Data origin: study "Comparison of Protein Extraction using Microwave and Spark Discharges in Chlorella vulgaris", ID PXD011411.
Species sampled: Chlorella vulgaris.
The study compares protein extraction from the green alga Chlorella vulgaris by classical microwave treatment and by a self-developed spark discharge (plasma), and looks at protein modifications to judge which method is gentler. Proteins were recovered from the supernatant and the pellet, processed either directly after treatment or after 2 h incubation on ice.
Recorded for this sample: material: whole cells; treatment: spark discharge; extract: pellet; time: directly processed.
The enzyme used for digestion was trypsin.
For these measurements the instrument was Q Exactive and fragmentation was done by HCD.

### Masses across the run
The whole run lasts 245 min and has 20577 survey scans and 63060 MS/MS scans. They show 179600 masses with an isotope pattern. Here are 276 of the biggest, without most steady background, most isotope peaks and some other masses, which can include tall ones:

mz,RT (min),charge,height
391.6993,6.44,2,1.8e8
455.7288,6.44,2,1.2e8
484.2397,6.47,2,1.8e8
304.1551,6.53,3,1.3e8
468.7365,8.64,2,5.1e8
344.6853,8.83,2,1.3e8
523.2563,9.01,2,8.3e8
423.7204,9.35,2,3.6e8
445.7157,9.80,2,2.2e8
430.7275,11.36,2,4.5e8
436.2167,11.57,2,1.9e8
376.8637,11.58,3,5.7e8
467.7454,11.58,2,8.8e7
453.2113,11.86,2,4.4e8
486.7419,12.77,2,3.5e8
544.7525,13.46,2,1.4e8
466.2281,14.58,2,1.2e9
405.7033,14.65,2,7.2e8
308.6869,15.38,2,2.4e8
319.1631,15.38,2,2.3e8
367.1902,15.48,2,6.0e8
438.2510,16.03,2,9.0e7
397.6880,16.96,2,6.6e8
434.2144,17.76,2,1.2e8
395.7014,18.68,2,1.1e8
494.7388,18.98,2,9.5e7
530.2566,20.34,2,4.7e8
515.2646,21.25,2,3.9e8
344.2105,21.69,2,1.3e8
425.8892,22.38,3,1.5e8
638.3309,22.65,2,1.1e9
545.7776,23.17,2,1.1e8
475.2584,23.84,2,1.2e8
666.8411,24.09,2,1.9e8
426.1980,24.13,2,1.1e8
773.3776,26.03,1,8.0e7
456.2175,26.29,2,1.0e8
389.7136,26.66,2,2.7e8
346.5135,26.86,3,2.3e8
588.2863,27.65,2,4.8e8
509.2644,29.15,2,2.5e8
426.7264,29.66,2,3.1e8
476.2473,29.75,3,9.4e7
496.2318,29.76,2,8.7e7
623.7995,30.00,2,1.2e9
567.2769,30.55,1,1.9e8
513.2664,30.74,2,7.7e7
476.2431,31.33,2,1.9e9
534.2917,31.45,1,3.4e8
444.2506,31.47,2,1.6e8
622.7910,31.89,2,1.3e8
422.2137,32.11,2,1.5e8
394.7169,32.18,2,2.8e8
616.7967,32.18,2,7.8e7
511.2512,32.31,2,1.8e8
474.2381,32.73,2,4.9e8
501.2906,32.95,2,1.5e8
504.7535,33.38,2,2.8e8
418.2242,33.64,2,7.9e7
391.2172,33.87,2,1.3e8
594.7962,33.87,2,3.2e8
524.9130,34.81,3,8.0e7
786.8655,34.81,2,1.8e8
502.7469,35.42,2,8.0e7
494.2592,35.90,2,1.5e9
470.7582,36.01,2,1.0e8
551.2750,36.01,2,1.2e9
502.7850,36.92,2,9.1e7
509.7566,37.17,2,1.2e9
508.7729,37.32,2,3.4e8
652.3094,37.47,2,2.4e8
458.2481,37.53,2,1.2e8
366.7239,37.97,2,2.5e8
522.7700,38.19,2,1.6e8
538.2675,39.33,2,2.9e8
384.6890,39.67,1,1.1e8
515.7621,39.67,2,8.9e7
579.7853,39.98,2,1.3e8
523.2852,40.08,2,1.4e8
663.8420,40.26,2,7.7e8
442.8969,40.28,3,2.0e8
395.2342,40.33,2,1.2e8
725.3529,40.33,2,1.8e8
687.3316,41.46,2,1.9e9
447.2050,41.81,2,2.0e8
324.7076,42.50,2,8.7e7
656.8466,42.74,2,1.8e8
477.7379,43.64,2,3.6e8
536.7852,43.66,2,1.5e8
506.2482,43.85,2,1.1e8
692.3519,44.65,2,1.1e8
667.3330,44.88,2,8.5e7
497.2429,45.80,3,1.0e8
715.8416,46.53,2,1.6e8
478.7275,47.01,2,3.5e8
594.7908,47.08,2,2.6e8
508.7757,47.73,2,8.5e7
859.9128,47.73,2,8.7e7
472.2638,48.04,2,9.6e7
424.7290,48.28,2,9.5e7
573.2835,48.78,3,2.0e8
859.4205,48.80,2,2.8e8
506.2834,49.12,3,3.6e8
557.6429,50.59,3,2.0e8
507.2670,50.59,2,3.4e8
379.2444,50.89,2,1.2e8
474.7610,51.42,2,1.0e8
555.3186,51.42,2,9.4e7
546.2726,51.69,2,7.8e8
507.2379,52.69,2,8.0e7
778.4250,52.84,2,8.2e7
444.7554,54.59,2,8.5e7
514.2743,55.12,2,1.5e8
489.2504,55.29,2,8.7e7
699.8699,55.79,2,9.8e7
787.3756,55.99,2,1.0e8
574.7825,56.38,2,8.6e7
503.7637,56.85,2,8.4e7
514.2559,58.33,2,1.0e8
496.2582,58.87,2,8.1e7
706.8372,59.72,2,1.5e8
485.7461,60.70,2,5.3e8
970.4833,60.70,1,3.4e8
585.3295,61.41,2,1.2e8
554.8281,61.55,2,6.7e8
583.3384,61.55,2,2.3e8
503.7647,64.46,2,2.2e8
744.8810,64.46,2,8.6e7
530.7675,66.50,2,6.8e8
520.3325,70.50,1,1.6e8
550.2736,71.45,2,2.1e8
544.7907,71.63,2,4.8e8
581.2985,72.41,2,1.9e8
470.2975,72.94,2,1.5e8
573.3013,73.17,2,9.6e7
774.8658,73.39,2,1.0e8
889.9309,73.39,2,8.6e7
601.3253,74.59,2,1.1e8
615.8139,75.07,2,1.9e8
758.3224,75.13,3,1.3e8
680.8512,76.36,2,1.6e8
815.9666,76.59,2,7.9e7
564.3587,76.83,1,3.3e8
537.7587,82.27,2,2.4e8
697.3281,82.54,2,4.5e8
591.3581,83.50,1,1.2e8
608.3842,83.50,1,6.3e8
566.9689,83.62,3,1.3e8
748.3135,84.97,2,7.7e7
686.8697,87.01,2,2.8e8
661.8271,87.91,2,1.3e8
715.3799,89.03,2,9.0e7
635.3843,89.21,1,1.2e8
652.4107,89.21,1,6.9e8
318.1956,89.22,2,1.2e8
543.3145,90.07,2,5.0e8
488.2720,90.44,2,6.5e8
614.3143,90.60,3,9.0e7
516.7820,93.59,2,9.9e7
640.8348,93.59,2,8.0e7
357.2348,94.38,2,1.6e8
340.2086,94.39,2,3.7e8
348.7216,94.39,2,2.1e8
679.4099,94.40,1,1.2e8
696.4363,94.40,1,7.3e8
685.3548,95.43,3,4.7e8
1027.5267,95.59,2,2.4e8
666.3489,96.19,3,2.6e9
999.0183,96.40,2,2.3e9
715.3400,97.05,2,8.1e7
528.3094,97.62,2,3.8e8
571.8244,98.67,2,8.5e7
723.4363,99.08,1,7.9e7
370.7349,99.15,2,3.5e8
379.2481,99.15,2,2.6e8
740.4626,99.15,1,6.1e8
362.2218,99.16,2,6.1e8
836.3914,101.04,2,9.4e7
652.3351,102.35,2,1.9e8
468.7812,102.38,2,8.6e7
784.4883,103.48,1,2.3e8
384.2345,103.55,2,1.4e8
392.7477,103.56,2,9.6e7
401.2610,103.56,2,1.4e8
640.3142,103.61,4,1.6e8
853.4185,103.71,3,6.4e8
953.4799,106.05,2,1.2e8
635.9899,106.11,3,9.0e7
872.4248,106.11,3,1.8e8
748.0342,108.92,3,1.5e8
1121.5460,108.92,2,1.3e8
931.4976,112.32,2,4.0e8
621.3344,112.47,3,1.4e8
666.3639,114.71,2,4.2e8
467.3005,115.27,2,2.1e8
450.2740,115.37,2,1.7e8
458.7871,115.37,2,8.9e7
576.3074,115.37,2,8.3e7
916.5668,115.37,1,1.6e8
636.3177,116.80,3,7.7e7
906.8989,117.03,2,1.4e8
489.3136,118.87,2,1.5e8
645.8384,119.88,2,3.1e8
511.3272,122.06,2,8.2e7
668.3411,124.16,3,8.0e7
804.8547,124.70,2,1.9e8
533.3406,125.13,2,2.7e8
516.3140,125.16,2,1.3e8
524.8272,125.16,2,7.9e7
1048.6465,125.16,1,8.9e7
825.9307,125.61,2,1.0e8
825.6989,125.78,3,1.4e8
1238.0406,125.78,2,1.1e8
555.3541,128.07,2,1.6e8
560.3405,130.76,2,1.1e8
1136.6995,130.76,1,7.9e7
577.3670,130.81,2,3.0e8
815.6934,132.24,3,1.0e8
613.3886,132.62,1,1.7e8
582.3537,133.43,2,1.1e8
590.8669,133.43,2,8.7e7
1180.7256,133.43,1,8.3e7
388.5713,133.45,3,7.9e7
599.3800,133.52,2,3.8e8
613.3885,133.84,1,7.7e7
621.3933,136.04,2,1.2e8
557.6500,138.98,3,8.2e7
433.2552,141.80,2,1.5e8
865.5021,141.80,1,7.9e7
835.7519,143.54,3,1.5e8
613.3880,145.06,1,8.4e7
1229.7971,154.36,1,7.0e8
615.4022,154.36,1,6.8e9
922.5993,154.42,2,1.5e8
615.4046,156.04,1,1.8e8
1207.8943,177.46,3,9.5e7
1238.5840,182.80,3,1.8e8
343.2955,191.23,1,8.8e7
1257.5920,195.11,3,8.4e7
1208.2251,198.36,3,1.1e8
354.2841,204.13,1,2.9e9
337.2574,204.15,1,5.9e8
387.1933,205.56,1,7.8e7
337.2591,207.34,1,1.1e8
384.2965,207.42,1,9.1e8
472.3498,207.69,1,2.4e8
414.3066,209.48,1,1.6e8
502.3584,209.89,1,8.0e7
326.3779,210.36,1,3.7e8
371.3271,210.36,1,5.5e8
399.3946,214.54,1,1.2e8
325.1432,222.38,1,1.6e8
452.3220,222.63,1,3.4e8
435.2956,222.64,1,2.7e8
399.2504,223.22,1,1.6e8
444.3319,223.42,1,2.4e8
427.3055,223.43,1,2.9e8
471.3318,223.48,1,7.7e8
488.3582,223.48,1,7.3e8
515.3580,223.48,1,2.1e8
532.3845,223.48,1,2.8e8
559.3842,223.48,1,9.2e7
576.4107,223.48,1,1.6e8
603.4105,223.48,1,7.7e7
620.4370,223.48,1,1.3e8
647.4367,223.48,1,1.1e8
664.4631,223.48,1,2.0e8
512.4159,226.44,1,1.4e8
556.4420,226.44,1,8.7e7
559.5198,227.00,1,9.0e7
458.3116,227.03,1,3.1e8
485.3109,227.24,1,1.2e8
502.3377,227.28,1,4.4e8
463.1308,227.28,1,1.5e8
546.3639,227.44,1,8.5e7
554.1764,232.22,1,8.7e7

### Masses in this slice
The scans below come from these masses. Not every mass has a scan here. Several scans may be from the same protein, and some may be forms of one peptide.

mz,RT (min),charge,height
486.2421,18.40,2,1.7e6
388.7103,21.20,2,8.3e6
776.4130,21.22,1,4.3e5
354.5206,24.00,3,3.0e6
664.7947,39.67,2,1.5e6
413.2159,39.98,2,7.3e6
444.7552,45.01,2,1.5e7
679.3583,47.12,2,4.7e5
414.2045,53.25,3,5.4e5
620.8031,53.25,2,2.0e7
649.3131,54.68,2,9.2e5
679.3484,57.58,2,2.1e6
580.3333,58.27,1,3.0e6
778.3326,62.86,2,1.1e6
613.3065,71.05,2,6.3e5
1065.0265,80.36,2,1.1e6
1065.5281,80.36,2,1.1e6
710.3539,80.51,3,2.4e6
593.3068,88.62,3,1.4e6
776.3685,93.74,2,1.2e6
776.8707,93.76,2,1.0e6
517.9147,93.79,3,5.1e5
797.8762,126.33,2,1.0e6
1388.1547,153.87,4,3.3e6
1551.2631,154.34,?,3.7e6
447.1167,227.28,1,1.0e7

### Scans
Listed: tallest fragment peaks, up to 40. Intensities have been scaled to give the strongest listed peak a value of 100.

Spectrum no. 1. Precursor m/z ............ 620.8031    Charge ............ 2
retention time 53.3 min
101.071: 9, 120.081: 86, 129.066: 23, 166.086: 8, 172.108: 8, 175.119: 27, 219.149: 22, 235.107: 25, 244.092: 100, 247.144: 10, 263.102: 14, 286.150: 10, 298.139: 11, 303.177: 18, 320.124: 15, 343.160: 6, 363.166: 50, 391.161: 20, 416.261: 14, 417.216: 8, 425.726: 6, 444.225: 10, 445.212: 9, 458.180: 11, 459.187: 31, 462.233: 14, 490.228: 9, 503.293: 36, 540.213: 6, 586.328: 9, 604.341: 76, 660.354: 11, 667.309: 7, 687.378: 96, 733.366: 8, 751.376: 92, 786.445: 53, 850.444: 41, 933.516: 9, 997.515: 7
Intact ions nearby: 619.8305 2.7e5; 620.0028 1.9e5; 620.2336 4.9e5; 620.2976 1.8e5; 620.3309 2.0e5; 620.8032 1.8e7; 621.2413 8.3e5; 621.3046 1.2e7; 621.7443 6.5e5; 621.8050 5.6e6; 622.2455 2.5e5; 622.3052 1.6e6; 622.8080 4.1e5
Marked peaks: y1+ +R at 175.119 | y2+ +Q at 303.177 | y3+ +I at 416.261 | y4+ +S at 503.293 | y5+ +T at 604.341 | y6+ +M[+15.9949] at 751.376 | y7+ +V at 850.444 | y7++ at 425.726 | y8+ +F at 997.515 | b2+ +AG at 129.066 | b3+ +D at 244.092 | b4+ +F at 391.161 | b5+ +V at 490.228 | y2-NH3+ at 286.150 | y5-H2O+ at 586.328 | y6-CH4SO+ at 687.378 | y6-H2O+ at 733.366 | y7-CH4SO+ at 786.445 | y7-NH3++ at 417.216 | y8-CH4SO+ at 933.516 | a2+ at 101.071 | a4+ at 363.166 | a5+ at 462.233 | internal FV-CO at 219.149 | internal DF-CO at 235.107 | internal FV at 247.144 | internal DF at 263.102 | internal GDF at 320.124 | immonium F at 120.081
Putative peptide: AGDFVM[+15.9949]TSIQR (99%)

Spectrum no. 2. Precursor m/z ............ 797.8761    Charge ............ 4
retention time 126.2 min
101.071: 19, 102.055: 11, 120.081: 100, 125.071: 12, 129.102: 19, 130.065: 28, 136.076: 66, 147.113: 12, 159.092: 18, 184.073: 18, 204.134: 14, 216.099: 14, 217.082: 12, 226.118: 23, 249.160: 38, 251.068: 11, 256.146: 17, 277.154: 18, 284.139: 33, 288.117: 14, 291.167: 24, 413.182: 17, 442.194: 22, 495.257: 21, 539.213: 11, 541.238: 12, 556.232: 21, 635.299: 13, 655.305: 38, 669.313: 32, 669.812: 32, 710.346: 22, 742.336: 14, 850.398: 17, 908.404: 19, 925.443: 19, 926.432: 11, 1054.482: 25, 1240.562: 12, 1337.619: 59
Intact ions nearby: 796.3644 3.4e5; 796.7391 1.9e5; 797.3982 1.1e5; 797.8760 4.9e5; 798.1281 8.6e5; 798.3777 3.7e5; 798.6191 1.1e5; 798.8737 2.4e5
Marked peaks: nothing assigned
Putative peptide: no reliable match

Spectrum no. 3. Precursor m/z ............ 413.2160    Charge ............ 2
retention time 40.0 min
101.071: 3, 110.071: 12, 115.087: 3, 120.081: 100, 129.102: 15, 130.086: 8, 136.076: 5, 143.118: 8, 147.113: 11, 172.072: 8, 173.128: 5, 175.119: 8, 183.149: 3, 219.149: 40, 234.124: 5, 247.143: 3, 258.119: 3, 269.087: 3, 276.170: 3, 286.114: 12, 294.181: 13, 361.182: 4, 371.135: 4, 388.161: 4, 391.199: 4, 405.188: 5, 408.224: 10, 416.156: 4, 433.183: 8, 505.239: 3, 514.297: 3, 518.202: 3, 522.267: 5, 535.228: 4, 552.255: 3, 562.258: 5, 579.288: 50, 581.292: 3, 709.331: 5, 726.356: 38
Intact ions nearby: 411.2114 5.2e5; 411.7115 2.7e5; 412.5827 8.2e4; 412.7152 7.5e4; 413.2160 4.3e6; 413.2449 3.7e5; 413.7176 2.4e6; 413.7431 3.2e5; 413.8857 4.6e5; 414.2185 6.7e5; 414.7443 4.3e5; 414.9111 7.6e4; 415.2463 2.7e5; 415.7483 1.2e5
Marked peaks: y1+ +K at 147.113 | y2+ +F at 294.181 | y3+ +N at 408.224 | y4+ +N at 522.267 | y5+ +G at 579.288 | y6+ +F at 726.356 | b2+ +VF at 247.143 | y1-H2O+ at 129.102 | y1-NH3+ at 130.086 | y3-NH3+ at 391.199 | y4-NH3+ at 505.239 | y5-NH3+ at 562.258 | y6-NH3+ at 709.331 | a2+ at 219.149 | a3+ at 276.170 | internal GN at 172.072 | internal GNN at 286.114 | internal FGNN at 433.183 | immonium F at 120.081
Putative peptide: VFGNNFK (99%)

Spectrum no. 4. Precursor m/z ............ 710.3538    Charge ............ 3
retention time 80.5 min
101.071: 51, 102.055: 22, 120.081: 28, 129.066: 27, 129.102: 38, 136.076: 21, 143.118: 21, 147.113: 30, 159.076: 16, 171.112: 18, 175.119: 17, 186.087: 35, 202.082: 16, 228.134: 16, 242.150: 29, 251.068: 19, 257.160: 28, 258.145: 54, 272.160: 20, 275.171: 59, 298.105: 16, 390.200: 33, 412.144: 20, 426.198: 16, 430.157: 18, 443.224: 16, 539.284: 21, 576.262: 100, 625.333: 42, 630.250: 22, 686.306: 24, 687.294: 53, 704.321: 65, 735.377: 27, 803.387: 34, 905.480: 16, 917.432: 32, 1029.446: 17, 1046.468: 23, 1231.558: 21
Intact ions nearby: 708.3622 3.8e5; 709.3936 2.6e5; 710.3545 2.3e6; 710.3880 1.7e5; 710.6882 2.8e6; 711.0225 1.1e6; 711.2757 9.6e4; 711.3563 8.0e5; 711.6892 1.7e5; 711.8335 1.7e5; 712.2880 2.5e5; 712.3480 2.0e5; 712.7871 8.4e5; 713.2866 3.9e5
Marked peaks: y1+ +K at 147.113 | y2+ +Q at 275.171 | y3+ +D at 390.200 | y5+ +GE at 576.262 | y6+ +Q at 704.321 | y7+ +V at 803.387 | y8+ +N at 917.432 | y9+ +E at 1046.468 | y11+ +GQ at 1231.558 | b2+ +AG at 129.066 | b3+ +I at 242.150 | b5+ +SN at 443.224 | y1-H2O+ at 129.102 | y2-H2O+ at 257.160 | y2-NH3+ at 258.145 | y6-H2O+ at 686.306 | y6-NH3+ at 687.294 | y9-NH3+ at 1029.446 | b5-NH3+ at 426.198 | b6-NH3+ at 539.284 | a2+ at 101.071 | internal GI-CO at 143.118 | internal TG at 159.076 | internal GI at 171.112 | internal GQ at 186.087 | internal SN at 202.082 | internal NL at 228.134 | internal LTG at 272.160 | internal QGED at 430.157 | immonium E at 102.055
Putative peptide: AGISNLTGLAGQENVQGEDQK (99%)

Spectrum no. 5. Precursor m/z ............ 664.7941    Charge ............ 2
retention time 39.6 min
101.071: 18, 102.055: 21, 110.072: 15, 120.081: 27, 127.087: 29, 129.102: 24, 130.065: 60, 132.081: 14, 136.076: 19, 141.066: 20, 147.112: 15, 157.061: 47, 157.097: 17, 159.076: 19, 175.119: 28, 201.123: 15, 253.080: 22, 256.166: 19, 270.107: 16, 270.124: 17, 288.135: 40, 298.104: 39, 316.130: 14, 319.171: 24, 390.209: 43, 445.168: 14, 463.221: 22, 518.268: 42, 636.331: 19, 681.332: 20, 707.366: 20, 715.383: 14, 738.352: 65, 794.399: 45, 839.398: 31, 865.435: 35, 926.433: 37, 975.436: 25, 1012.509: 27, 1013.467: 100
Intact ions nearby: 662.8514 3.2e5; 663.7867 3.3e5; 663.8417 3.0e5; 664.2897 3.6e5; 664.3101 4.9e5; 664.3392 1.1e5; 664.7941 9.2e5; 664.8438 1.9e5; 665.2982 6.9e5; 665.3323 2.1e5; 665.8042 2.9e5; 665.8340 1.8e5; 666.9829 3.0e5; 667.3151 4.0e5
Marked peaks: y1+ +R at 175.119 | y3+ +SG at 319.171 | y4+ +A at 390.209 | y5+ +Q at 518.268 | y6+ +Y at 681.332 | y7+ +G at 738.352 | y8+ +T at 839.398 | y9+ +S at 926.433 | y10+ +S at 1013.467 | b2+ +EW at 316.130 | a1+ at 102.055 | a2+ at 288.135 | internal TG-H2O at 141.066 | internal TG at 159.076 | immonium Q at 101.071 | immonium Y at 136.076
Putative peptide: EWSSTGYQASGR (99%)

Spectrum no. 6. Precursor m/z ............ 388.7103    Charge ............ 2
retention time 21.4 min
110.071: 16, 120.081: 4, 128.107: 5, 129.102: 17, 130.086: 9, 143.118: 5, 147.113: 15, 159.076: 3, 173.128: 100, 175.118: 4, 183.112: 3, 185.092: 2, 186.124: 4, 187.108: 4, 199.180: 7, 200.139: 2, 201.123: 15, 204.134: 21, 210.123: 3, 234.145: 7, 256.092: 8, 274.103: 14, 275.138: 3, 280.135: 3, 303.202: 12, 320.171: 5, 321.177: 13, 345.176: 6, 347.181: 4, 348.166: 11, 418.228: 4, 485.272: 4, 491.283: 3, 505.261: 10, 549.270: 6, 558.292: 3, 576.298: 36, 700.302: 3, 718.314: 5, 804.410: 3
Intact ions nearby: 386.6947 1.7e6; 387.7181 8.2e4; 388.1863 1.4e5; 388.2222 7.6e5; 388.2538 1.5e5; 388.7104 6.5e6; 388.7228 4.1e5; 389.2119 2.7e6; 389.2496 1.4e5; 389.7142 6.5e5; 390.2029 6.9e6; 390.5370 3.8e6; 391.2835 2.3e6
Marked peaks: y1+ +K at 147.113 | y2+ +G at 204.134 | y3+ +V at 303.202 | y4+ +D at 418.228 | y5+ +S at 505.261 | y6+ +A at 576.298 | b2+ +SL at 201.123 | y1-H2O+ at 129.102 | y1-NH3+ at 130.086 | y2-H2O+ at 186.124 | y2-NH3+ at 187.108 | y6-H2O+ at 558.292 | b2-H2O+ at 183.112 | a2+ at 173.128 | internal AS at 159.076 | internal ASD-H2O at 256.092 | internal ASD at 274.103
Putative peptide: SLASDVGK (99%)

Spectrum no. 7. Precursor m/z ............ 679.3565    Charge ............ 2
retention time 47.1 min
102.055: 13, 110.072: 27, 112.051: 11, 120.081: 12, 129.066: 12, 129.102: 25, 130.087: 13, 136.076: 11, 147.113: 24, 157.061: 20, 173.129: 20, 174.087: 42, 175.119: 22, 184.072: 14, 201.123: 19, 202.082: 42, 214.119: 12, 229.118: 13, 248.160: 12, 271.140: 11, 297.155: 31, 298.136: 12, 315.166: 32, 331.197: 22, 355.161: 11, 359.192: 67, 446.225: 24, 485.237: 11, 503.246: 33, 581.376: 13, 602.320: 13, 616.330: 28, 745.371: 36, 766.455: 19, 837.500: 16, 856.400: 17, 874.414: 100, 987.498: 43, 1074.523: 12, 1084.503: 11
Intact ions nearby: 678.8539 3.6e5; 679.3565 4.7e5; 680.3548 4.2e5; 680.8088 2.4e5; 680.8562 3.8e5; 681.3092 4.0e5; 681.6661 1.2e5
Marked peaks: y1+ +K at 147.113 | y3+ +PS at 331.197 | y4+ +D at 446.225 | y6+ +GV at 602.320 | b2+ +VN at 214.119 | b3+ +G at 271.140 | y1-H2O+ at 129.102 | y1-NH3+ at 130.087
Putative peptide: VNGATVNVGVDPSK isolated at M+1 (60%); else VNGATVN[+0.9840]VGVDPSK (15%)
Either deamidation, or the instrument picked a heavier isotope.

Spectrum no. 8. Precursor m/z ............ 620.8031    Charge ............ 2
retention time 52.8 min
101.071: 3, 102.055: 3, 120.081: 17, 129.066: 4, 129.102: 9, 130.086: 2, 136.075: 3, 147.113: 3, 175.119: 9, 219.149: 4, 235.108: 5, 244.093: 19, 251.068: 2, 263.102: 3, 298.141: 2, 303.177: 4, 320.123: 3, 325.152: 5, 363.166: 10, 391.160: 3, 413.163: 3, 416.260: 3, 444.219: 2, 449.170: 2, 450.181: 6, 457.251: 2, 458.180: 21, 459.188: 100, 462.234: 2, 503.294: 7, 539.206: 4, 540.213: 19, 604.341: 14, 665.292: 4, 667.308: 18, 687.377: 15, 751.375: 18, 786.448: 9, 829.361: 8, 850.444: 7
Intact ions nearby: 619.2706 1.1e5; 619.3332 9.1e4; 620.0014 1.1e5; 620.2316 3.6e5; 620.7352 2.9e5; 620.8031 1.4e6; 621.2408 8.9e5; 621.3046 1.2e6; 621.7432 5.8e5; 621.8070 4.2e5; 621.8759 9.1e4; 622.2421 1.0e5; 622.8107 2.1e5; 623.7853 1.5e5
The same precursor as scan 1. Shared peaks include scan 1's b4+, y1+, y2+, y3+, y4+, y5+, y6+ and y7+.
Marked peaks: y1+ +R at 175.119 | y2+ +Q at 303.177 | y3+ +I at 416.260 | y4+ +S at 503.294 | y5+ +T at 604.341 | y6+ +M[+15.9949] at 751.375 | y7+ +V at 850.444 | b2+ +AG at 129.066 | b3+ +D at 244.093 | b4+ +F at 391.160 | y6-CH4SO+ at 687.377 | y7-CH4SO+ at 786.448 | a2+ at 101.071 | a4+ at 363.166 | internal GDF at 320.123 | immonium F at 120.081
Putative peptide: AGDFVM[+15.9949]TSIQR (99%)

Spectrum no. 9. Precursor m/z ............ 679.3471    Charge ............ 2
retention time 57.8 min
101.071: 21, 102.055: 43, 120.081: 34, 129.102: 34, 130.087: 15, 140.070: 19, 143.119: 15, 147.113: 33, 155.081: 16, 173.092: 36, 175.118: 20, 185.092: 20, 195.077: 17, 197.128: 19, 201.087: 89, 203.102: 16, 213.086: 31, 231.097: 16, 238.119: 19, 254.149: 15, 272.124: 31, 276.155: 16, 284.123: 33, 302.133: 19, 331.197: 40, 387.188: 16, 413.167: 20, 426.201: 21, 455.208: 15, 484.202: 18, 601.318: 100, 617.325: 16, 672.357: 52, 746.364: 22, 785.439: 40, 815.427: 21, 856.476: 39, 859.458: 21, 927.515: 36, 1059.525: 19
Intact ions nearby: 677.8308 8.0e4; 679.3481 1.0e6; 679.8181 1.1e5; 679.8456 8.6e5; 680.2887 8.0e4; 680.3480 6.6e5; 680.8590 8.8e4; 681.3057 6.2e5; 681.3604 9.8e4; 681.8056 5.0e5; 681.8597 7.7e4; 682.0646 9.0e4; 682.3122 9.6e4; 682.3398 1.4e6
Marked peaks: y1+ +K at 147.113 | y3+ +PS at 331.197 | y8+ at 815.427 | b3+ +VN[+0.9840]G at 272.124 | y1-H2O+ at 129.102 | y1-NH3+ at 130.087 | b5-H2O+ at 426.201
Putative peptide: VN[+0.9840]GATVNVGVDPSK (55%)

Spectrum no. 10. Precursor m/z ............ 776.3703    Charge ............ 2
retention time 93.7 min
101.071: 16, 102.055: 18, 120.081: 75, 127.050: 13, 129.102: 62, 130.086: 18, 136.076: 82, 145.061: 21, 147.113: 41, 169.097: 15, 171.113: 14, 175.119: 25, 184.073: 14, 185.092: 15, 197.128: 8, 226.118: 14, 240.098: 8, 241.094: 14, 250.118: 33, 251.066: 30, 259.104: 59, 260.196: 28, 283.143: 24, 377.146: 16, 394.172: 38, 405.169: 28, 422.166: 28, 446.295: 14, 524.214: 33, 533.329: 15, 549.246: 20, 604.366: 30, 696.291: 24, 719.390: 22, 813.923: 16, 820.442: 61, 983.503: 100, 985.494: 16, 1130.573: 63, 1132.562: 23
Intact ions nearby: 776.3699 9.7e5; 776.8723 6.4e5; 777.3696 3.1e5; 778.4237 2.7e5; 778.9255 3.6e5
Marked peaks: y1+ +K at 147.113 | y2+ +L at 260.196 | y4+ +SV at 446.295 | y5+ +S at 533.329 | y6+ +A at 604.366 | y7+ +D at 719.390 | y8+ +T at 820.442 | y9+ +Y at 983.503 | y10+ +F at 1130.573 | b2+ +GS at 145.061 | b3+ +N at 259.104 | b4+ +Y at 422.166 | y1-H2O+ at 129.102 | y1-NH3+ at 130.086 | b2-H2O+ at 127.050 | b3-H2O+ at 241.094 | a4+ at 394.172 | immonium F at 120.081 | immonium Y at 136.076
Putative peptide: GSNYFYTDASSVLK (99%)

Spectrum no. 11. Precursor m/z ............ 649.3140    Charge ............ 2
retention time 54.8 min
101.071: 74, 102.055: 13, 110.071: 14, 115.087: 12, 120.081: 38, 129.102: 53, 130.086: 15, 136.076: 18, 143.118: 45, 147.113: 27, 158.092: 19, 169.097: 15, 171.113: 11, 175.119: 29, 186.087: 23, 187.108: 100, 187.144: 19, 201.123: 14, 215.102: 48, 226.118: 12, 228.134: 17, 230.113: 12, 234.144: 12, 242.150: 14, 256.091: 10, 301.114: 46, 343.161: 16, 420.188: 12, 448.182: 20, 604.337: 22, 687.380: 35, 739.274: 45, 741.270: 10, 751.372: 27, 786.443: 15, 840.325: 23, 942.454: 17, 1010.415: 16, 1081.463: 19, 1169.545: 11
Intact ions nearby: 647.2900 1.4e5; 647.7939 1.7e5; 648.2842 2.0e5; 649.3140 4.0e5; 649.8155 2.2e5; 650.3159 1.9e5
Compared with scan 1, the neutral mass is about 57.02 Da heavier. The peaks in common include scan 1's y1+, y5+ and y6+. Shifted by that mass: that scan's b2+ to 186.087, b3+ to 301.114, b4+ to 448.182.
Marked peaks: y1+ +R at 175.119 | y5+ at 604.337 | y6+ +M[+15.9949] at 751.372 | y10+ at 1169.545 | b2+ +[+57.0215]-AG at 186.087 | b3+ +D at 301.114 | b4+ +F at 448.182 | y6-CH4SO+ at 687.380 | y7-CH4SO+ at 786.443 | a1+ at 101.071 | a2+ at 158.092 | a4+ at 420.188 | immonium F at 120.081
Putative peptide: [+57.0215]-AGDFVM[+15.9949]TSIQR (85%)

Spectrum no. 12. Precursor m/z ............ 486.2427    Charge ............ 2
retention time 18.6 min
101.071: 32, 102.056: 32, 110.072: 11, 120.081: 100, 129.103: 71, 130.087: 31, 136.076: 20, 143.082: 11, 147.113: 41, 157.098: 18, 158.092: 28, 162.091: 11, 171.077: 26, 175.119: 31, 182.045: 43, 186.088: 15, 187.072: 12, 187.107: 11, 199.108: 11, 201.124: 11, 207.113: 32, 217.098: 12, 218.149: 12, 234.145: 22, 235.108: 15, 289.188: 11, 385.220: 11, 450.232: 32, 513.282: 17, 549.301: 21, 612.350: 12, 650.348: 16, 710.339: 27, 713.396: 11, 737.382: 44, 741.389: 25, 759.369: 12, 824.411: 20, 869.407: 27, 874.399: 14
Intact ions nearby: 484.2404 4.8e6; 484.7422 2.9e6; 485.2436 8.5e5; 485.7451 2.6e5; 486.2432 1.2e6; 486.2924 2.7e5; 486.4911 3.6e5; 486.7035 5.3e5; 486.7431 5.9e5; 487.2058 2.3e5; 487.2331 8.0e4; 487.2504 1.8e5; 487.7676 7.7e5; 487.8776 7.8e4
Marked peaks: y1+ +R at 175.119 | y4+ +TSS at 450.232 | y5+ +V at 549.301 | y6+ +T at 650.348 | y7+ +S at 737.382 | y8+ +S at 824.411 | b2+ +FS at 235.108 | b7+ at 710.339 | y1-NH3+ at 158.092 | b2-H2O+ at 217.098 | a2+ at 207.113 | immonium F at 120.081
Putative peptide: FSSTVTSSR (99%)

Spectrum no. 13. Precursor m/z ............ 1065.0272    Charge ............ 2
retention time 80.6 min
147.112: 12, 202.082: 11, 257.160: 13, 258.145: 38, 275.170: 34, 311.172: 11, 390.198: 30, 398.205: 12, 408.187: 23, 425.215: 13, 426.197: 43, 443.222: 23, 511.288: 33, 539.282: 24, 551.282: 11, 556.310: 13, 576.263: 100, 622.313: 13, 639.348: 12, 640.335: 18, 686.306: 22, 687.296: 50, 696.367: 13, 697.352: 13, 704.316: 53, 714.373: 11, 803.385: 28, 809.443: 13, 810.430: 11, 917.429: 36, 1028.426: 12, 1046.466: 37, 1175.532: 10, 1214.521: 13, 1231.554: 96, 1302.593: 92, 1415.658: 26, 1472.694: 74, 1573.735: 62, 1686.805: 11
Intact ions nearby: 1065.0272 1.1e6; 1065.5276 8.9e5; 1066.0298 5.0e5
The same neutral mass as scan 4, in a different charge state and at about the same time. Shared peaks include scan 4's y2+, y3+, y5+, y6+, y7+, y8+, y9+ and y11+.
Marked peaks: y1+ +K at 147.112 | y2+ +Q at 275.170 | y3+ +D at 390.198 | y5+ +GE at 576.263 | y6+ +Q at 704.316 | y7+ +V at 803.385 | y8+ +N at 917.429 | y9+ +E at 1046.466 | y11+ +GQ at 1231.554 | y12+ +A at 1302.593 | y13+ +L at 1415.658 | y14+ +G at 1472.694 | y15+ +T at 1573.735 | y16+ +L at 1686.805 | b5+ at 443.222 | b6+ +L at 556.310 | b8+ +TG at 714.373 | y2-H2O+ at 257.160 | y2-NH3+ at 258.145 | y6-H2O+ at 686.306 | y6-NH3+ at 687.296 | y11-NH3+ at 1214.521 | b4-H2O+ at 311.172 | b5-H2O+ at 425.215 | b5-NH3+ at 426.197 | b6-NH3+ at 539.282 | b7-H2O+ at 639.348 | b7-NH3+ at 640.335 | b8-H2O+ at 696.367 | b8-NH3+ at 697.352 | b9-H2O+ at 809.443 | b9-NH3+ at 810.430 | internal SN at 202.082
Putative peptide: AGISNLTGLAGQENVQGEDQK (99%)

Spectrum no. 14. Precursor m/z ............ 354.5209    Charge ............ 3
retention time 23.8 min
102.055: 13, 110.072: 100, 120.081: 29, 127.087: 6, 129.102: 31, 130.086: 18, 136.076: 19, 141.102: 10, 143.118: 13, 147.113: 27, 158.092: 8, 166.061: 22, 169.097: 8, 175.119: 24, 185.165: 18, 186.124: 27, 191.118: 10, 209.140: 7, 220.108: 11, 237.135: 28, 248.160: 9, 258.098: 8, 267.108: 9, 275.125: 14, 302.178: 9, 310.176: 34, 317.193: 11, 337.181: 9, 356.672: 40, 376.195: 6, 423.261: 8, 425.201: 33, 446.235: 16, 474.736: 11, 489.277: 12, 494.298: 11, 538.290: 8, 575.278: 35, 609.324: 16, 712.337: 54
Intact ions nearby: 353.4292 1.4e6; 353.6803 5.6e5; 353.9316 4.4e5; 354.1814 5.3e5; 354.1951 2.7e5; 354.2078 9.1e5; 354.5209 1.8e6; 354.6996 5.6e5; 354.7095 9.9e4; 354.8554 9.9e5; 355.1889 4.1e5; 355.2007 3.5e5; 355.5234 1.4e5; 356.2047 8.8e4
Marked peaks: y1+ +R at 175.119 | y3+ +AA at 317.193 | y4+ +E at 446.235 | y5+ +E at 575.278 | y6+ +H at 712.337 | y6++ at 356.672 | y7++ +H at 425.201 | y8++ +V at 474.736 | y1-NH3+ at 158.092 | a2+ at 185.165 | internal VH-CO at 209.140 | internal VH at 237.135 | internal HE at 267.108 | internal HH at 275.125 | immonium E at 102.055 | immonium H at 110.072
Putative peptide: IVHHEEAAR (99%)

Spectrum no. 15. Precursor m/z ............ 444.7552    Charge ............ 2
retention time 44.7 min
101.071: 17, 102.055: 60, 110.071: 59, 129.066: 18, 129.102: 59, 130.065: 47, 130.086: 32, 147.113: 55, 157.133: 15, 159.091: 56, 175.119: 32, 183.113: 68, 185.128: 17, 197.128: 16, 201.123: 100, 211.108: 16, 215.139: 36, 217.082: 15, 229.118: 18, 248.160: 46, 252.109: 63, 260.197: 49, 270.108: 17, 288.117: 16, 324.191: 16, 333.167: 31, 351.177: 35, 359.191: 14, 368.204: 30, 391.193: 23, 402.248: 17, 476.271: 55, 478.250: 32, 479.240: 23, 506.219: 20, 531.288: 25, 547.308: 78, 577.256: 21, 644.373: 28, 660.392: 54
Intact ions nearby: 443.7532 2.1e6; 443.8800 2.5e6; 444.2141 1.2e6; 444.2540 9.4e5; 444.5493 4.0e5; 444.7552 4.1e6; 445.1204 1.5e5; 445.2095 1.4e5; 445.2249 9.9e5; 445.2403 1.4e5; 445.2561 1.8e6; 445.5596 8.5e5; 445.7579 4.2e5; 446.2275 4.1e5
Marked peaks: y1+ +K at 147.113 | y2+ +L at 260.197 | y4+ +SE at 476.271 | y5+ +A at 547.308 | y6+ +L at 660.392 | b2+ +EV at 229.118 | y1-H2O+ at 129.102 | y1-NH3+ at 130.086 | b2-H2O+ at 211.108 | b3-H2O+ at 324.191 | a1+ at 102.055 | a2+ at 201.123 | internal ASE-H2O at 270.108 | internal ASE at 288.117
Putative peptide: EVLASELK (99%)

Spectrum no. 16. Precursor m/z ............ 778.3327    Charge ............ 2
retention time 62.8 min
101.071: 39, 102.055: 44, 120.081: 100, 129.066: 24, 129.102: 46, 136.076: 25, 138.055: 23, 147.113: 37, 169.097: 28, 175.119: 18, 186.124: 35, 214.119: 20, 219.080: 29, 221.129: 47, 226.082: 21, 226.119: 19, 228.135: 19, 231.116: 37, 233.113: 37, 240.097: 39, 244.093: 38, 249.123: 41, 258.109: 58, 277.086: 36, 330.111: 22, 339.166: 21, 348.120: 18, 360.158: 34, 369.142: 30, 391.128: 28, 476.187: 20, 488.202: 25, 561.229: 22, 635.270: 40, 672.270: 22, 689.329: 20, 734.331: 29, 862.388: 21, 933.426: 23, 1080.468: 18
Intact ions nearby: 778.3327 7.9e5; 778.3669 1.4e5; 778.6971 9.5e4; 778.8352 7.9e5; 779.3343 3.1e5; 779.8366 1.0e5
Marked peaks: y2+ +VD at 233.113 | b2+ +FT at 249.123 | b5+ +EQE at 635.270 | b6+ +V at 734.331 | b7+ +Q at 862.388 | b8+ +A at 933.426 | b9+ +M[+15.9949] at 1080.468 | b2-H2O+ at 231.116 | b3-H2O+ at 360.158 | a2+ at 221.129 | internal AM[+15.9949]E-H2O at 330.111 | internal AM[+15.9949]E at 348.120 | internal M[+15.9949]EN at 391.128 | immonium Q at 101.071 | immonium E at 102.055 | immonium F at 120.081
Putative peptide: FTEQEVQAM[+15.9949]ENVD (95%)

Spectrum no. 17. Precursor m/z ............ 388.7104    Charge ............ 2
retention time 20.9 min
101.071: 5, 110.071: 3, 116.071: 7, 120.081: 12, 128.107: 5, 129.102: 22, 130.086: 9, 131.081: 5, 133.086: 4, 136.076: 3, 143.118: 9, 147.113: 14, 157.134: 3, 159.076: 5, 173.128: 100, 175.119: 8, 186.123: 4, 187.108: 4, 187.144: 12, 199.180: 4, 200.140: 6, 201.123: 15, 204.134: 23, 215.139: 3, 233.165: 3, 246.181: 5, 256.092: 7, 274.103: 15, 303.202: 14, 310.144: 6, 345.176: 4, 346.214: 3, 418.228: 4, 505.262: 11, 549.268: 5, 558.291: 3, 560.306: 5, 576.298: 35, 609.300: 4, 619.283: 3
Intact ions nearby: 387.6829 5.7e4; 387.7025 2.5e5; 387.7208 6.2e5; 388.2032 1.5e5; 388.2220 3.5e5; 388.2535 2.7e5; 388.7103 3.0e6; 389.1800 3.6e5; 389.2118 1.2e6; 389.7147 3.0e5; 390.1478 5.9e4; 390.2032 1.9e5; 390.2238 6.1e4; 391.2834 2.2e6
The same precursor as scan 6. Recurring here: that scan's b2+, y1+, y2+, y3+, y4+, y5+ and y6+.
Marked peaks: y1+ +K at 147.113 | y2+ +G at 204.134 | y3+ +V at 303.202 | y4+ +D at 418.228 | y5+ +S at 505.262 | y6+ +A at 576.298 | b2+ +SL at 201.123 | y1-H2O+ at 129.102 | y1-NH3+ at 130.086 | y2-H2O+ at 186.123 | y2-NH3+ at 187.108 | y6-H2O+ at 558.291 | a2+ at 173.128 | internal AS-CO at 131.081 | internal AS at 159.076 | internal ASD-H2O at 256.092 | internal ASD at 274.103
Putative peptide: SLASDVGK (99%)

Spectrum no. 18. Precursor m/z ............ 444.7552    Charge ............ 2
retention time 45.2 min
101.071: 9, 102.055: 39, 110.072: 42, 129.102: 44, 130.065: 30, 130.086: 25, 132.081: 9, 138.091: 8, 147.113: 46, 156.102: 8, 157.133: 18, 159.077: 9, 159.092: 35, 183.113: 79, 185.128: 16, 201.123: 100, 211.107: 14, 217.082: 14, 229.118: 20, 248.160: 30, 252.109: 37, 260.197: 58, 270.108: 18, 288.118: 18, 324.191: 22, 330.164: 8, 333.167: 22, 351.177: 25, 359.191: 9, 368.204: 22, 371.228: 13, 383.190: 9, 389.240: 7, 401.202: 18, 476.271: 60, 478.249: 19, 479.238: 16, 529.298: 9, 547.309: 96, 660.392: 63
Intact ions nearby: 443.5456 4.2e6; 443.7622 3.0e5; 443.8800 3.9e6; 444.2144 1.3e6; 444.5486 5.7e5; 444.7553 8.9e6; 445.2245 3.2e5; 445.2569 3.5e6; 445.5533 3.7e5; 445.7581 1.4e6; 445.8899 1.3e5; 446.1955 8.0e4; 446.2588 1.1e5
The same precursor as scan 15. Recurring here: that scan's b2+, y1+, y2+, y4+, y5+ and y6+.
Marked peaks: y1+ +K at 147.113 | y2+ +L at 260.197 | y3+ +E at 389.240 | y4+ +S at 476.271 | y5+ +A at 547.309 | y6+ +L at 660.392 | b2+ +EV at 229.118 | y1-H2O+ at 129.102 | y1-NH3+ at 130.086 | y3-H2O+ at 371.228 | y5-H2O+ at 529.298 | b2-H2O+ at 211.107 | b3-H2O+ at 324.191 | a1+ at 102.055 | a2+ at 201.123 | internal LA-CO at 157.133 | internal AS at 159.077 | internal LA at 185.128 | internal SE at 217.082 | internal ASE-H2O at 270.108 | internal ASE at 288.118 | internal SEL at 330.164 | internal LASE at 401.202
Putative peptide: EVLASELK (99%)

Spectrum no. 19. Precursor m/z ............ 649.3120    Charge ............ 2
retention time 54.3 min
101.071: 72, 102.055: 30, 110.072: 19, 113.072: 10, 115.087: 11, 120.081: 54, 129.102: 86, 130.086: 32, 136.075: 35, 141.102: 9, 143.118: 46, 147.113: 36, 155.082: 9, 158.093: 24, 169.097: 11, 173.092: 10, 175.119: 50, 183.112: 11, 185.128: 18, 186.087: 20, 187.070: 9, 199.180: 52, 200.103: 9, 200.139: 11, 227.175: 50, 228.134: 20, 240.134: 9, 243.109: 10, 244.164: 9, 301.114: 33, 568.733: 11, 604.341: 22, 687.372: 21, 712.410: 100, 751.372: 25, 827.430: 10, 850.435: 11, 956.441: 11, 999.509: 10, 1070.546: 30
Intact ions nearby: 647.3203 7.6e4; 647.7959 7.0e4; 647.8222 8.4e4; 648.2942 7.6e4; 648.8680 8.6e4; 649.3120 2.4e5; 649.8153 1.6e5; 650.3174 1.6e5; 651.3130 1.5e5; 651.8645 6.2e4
The same precursor as scan 11. Shared peaks include scan 11's b2+, b3+, y1+, y5+ and y6+.
Marked peaks: y1+ +R at 175.119 | y5+ at 604.341 | y6+ +M[+15.9949] at 751.372 | y7+ +V at 850.435 | b2+ +[+57.0215]-AG at 186.087 | b3+ +D at 301.114 | y6-CH4SO+ at 687.372 | a1+ at 101.071 | a2+ at 158.093 | immonium F at 120.081
Putative peptide: [+57.0215]-AGDFVM[+15.9949]TSIQR (65%)

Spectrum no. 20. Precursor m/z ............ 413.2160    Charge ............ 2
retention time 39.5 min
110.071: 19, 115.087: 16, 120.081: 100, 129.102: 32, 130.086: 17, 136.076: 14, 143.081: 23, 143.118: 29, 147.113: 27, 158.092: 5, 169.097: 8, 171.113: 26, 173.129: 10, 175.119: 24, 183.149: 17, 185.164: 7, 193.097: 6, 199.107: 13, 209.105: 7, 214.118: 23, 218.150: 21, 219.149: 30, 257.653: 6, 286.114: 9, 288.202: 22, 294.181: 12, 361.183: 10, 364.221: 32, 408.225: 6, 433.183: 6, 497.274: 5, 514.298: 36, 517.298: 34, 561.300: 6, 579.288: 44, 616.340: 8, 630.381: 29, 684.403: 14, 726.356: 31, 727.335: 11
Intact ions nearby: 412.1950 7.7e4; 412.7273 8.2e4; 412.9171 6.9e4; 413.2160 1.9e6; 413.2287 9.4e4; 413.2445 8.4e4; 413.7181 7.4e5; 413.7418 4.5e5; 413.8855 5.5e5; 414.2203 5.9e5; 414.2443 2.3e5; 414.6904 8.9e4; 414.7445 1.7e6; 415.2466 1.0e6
Same precursor as scan 3. Recurring here: that scan's y1+, y2+, y3+, y5+ and y6+.
Marked peaks: y1+ +K at 147.113 | y2+ +F at 294.181 | y3+ +N at 408.225 | y5+ +GN at 579.288 | y6+ +F at 726.356 | y1-H2O+ at 129.102 | y1-NH3+ at 130.086 | a2+ at 219.149 | internal GNN at 286.114 | internal FGNN at 433.183 | immonium F at 120.081
Putative peptide: VFGNNFK (99%)

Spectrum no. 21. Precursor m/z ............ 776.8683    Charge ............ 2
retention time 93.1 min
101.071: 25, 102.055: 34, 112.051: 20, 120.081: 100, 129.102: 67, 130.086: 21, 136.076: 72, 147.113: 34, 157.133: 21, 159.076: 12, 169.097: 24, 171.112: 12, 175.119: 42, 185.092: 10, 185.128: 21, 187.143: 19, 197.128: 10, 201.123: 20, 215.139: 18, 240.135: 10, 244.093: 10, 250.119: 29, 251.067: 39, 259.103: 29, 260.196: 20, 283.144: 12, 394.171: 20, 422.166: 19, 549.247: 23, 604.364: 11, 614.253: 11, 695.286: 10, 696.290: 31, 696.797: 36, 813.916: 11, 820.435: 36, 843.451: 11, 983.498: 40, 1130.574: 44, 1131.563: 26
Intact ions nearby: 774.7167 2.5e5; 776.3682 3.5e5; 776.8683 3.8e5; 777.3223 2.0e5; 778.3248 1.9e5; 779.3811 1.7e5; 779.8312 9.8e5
Marked peaks: y1+ +K at 147.113 | y2+ +L at 260.196 | y6+ at 604.364 | y8+ +TD at 820.435 | y9+ +Y at 983.498 | y10+ +F at 1130.574 | b3+ +GSN at 259.103 | b4+ +Y at 422.166 | y1-H2O+ at 129.102 | y1-NH3+ at 130.086 | a4+ at 394.171 | internal AS at 159.076 | immonium F at 120.081 | immonium Y at 136.076
Putative peptide: GSNYFYTDASSVLK isolated at M+1 (99%)

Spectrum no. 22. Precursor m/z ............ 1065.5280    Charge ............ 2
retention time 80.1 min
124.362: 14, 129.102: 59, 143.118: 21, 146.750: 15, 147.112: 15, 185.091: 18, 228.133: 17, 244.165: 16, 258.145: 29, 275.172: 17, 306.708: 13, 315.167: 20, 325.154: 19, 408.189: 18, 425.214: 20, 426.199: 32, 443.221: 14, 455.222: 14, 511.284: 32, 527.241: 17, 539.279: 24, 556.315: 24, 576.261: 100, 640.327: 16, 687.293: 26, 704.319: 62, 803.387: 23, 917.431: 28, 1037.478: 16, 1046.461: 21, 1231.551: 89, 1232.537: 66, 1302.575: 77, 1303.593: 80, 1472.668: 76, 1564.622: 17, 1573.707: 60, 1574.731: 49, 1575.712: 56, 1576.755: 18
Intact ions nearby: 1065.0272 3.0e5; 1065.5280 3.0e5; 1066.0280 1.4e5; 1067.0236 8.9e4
Marked peaks: y1+ +K at 147.112 | y2+ +Q at 275.172 | y5+ +GED at 576.261 | y6+ +Q at 704.319 | y7+ +V at 803.387 | y8+ +N at 917.431 | y9+ +E at 1046.461 | y11+ +GQ at 1231.551 | y12+ +A at 1302.575 | y14+ +GL at 1472.668 | b5+ at 443.221 | b6+ +L at 556.315 | y1-H2O+ at 129.102 | y2-NH3+ at 258.145 | y6-NH3+ at 687.293 | b5-H2O+ at 425.214 | b5-NH3+ at 426.199 | b6-NH3+ at 539.279 | b7-NH3+ at 640.327 | internal NL at 228.133 | internal ISN at 315.167
Putative peptide: AGISNLTGLAGQENVQGEDQK isolated at M+1 (85%); else AGISNLTGLAGQ[+0.9840]ENVQGEDQK (10%)
Either deamidation, or the instrument picked a heavier isotope.

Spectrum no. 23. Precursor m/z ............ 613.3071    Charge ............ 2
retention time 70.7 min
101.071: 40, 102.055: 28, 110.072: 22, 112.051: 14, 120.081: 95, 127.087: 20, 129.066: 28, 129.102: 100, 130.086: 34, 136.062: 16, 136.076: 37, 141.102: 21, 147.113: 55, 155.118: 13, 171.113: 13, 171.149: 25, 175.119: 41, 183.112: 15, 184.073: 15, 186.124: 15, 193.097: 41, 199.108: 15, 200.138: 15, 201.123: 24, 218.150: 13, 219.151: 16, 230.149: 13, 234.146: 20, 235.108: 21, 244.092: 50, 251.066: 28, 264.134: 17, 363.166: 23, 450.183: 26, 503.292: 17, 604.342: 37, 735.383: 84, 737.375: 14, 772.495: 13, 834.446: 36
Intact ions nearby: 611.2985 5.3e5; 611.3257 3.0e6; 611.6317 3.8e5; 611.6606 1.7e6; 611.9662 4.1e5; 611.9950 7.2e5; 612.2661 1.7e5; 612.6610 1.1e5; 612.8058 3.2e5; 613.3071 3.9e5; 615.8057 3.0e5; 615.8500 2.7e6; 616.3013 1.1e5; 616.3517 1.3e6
Marked peaks: y1+ +R at 175.119 | y4+ +SIQ at 503.292 | y5+ +T at 604.342 | y6+ +M at 735.383 | y7+ +V at 834.446 | b2+ +AG at 129.066 | b3+ +D at 244.092 | a2+ at 101.071 | immonium F at 120.081
Putative peptide: AGDFVMTSIQR isolated at M+1 (99%)

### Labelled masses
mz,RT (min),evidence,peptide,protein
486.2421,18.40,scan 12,FSSTVTSSR,KOW domain-containing protein (A0A9D4Z0W0)
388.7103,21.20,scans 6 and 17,SLASDVGK,Uncharacterized protein (A0A9D4TLV7)
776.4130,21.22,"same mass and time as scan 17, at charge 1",SLASDVGK,Uncharacterized protein (A0A9D4TLV7)
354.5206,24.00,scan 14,IVHHEEAAR,Uncharacterized protein (A0A9D4TLV7)
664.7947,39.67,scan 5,EWSSTGYQASGR,Uncharacterized protein (A0A9D4TLV7)
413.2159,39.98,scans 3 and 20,VFGNNFK,Uncharacterized protein (A0A9D4TLV7)
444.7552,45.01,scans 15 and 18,EVLASELK,Uncharacterized protein (A0A9D4TLV7)
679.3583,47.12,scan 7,VNGATVNVGVDPSK isolated at M+1 (uncertain),"KOW domain-containing protein (A0A9D4Z0W0), if the peptide is right"
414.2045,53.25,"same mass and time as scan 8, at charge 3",AGDFVM[+15.9949]TSIQR,Uncharacterized protein (A0A9D4TLV7)
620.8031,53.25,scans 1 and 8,AGDFVM[+15.9949]TSIQR,Uncharacterized protein (A0A9D4TLV7)
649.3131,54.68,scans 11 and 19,[+57.0215]-AGDFVM[+15.9949]TSIQR,Uncharacterized protein (A0A9D4TLV7)
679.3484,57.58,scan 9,VN[+0.9840]GATVNVGVDPSK (uncertain),"KOW domain-containing protein (A0A9D4Z0W0), if the peptide is right"
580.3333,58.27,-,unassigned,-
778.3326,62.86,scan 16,FTEQEVQAM[+15.9949]ENVD,KOW domain-containing protein (A0A9D4Z0W0)
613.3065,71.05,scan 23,AGDFVMTSIQR isolated at M+1,Uncharacterized protein (A0A9D4TLV7)
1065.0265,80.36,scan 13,AGISNLTGLAGQENVQGEDQK,fructose-bisphosphatase (A0A9D4TIJ9)
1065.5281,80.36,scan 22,AGISNLTGLAGQENVQGEDQK isolated at M+1,fructose-bisphosphatase (A0A9D4TIJ9)
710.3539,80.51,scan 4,AGISNLTGLAGQENVQGEDQK,fructose-bisphosphatase (A0A9D4TIJ9)
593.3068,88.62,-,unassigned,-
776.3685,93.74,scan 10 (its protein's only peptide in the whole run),GSNYFYTDASSVLK,Protein transport protein Sec61 subunit beta (A0A9D4YXE6) (rests on one peptide)
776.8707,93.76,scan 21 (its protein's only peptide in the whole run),GSNYFYTDASSVLK isolated at M+1,Protein transport protein Sec61 subunit beta (A0A9D4YXE6) (rests on one peptide)
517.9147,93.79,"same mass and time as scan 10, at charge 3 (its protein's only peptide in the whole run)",GSNYFYTDASSVLK,Protein transport protein Sec61 subunit beta (A0A9D4YXE6) (rests on one peptide)
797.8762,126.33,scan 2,unassigned,-
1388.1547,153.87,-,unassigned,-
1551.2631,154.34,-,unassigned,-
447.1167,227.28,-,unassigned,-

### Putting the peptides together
- Scans 1, 3, 5, 6, 8, 11, 14, 15, 17, 18, 20 and 23: 6 peptides of Uncharacterized protein (D9Q98_005393, A0A9D4TLV7). These scans cover residues 38-45, 75-83, 89-96, 122-139 and 147-158 of its 193 residues. Scan 19 may belong here too.
- Scans 12 and 16: 2 peptides of KOW domain-containing protein (D9Q98_002371, A0A9D4Z0W0). These scans cover residues 3-11 and 133-145 of its 145 residues. Scans 7 and 9 may belong here too.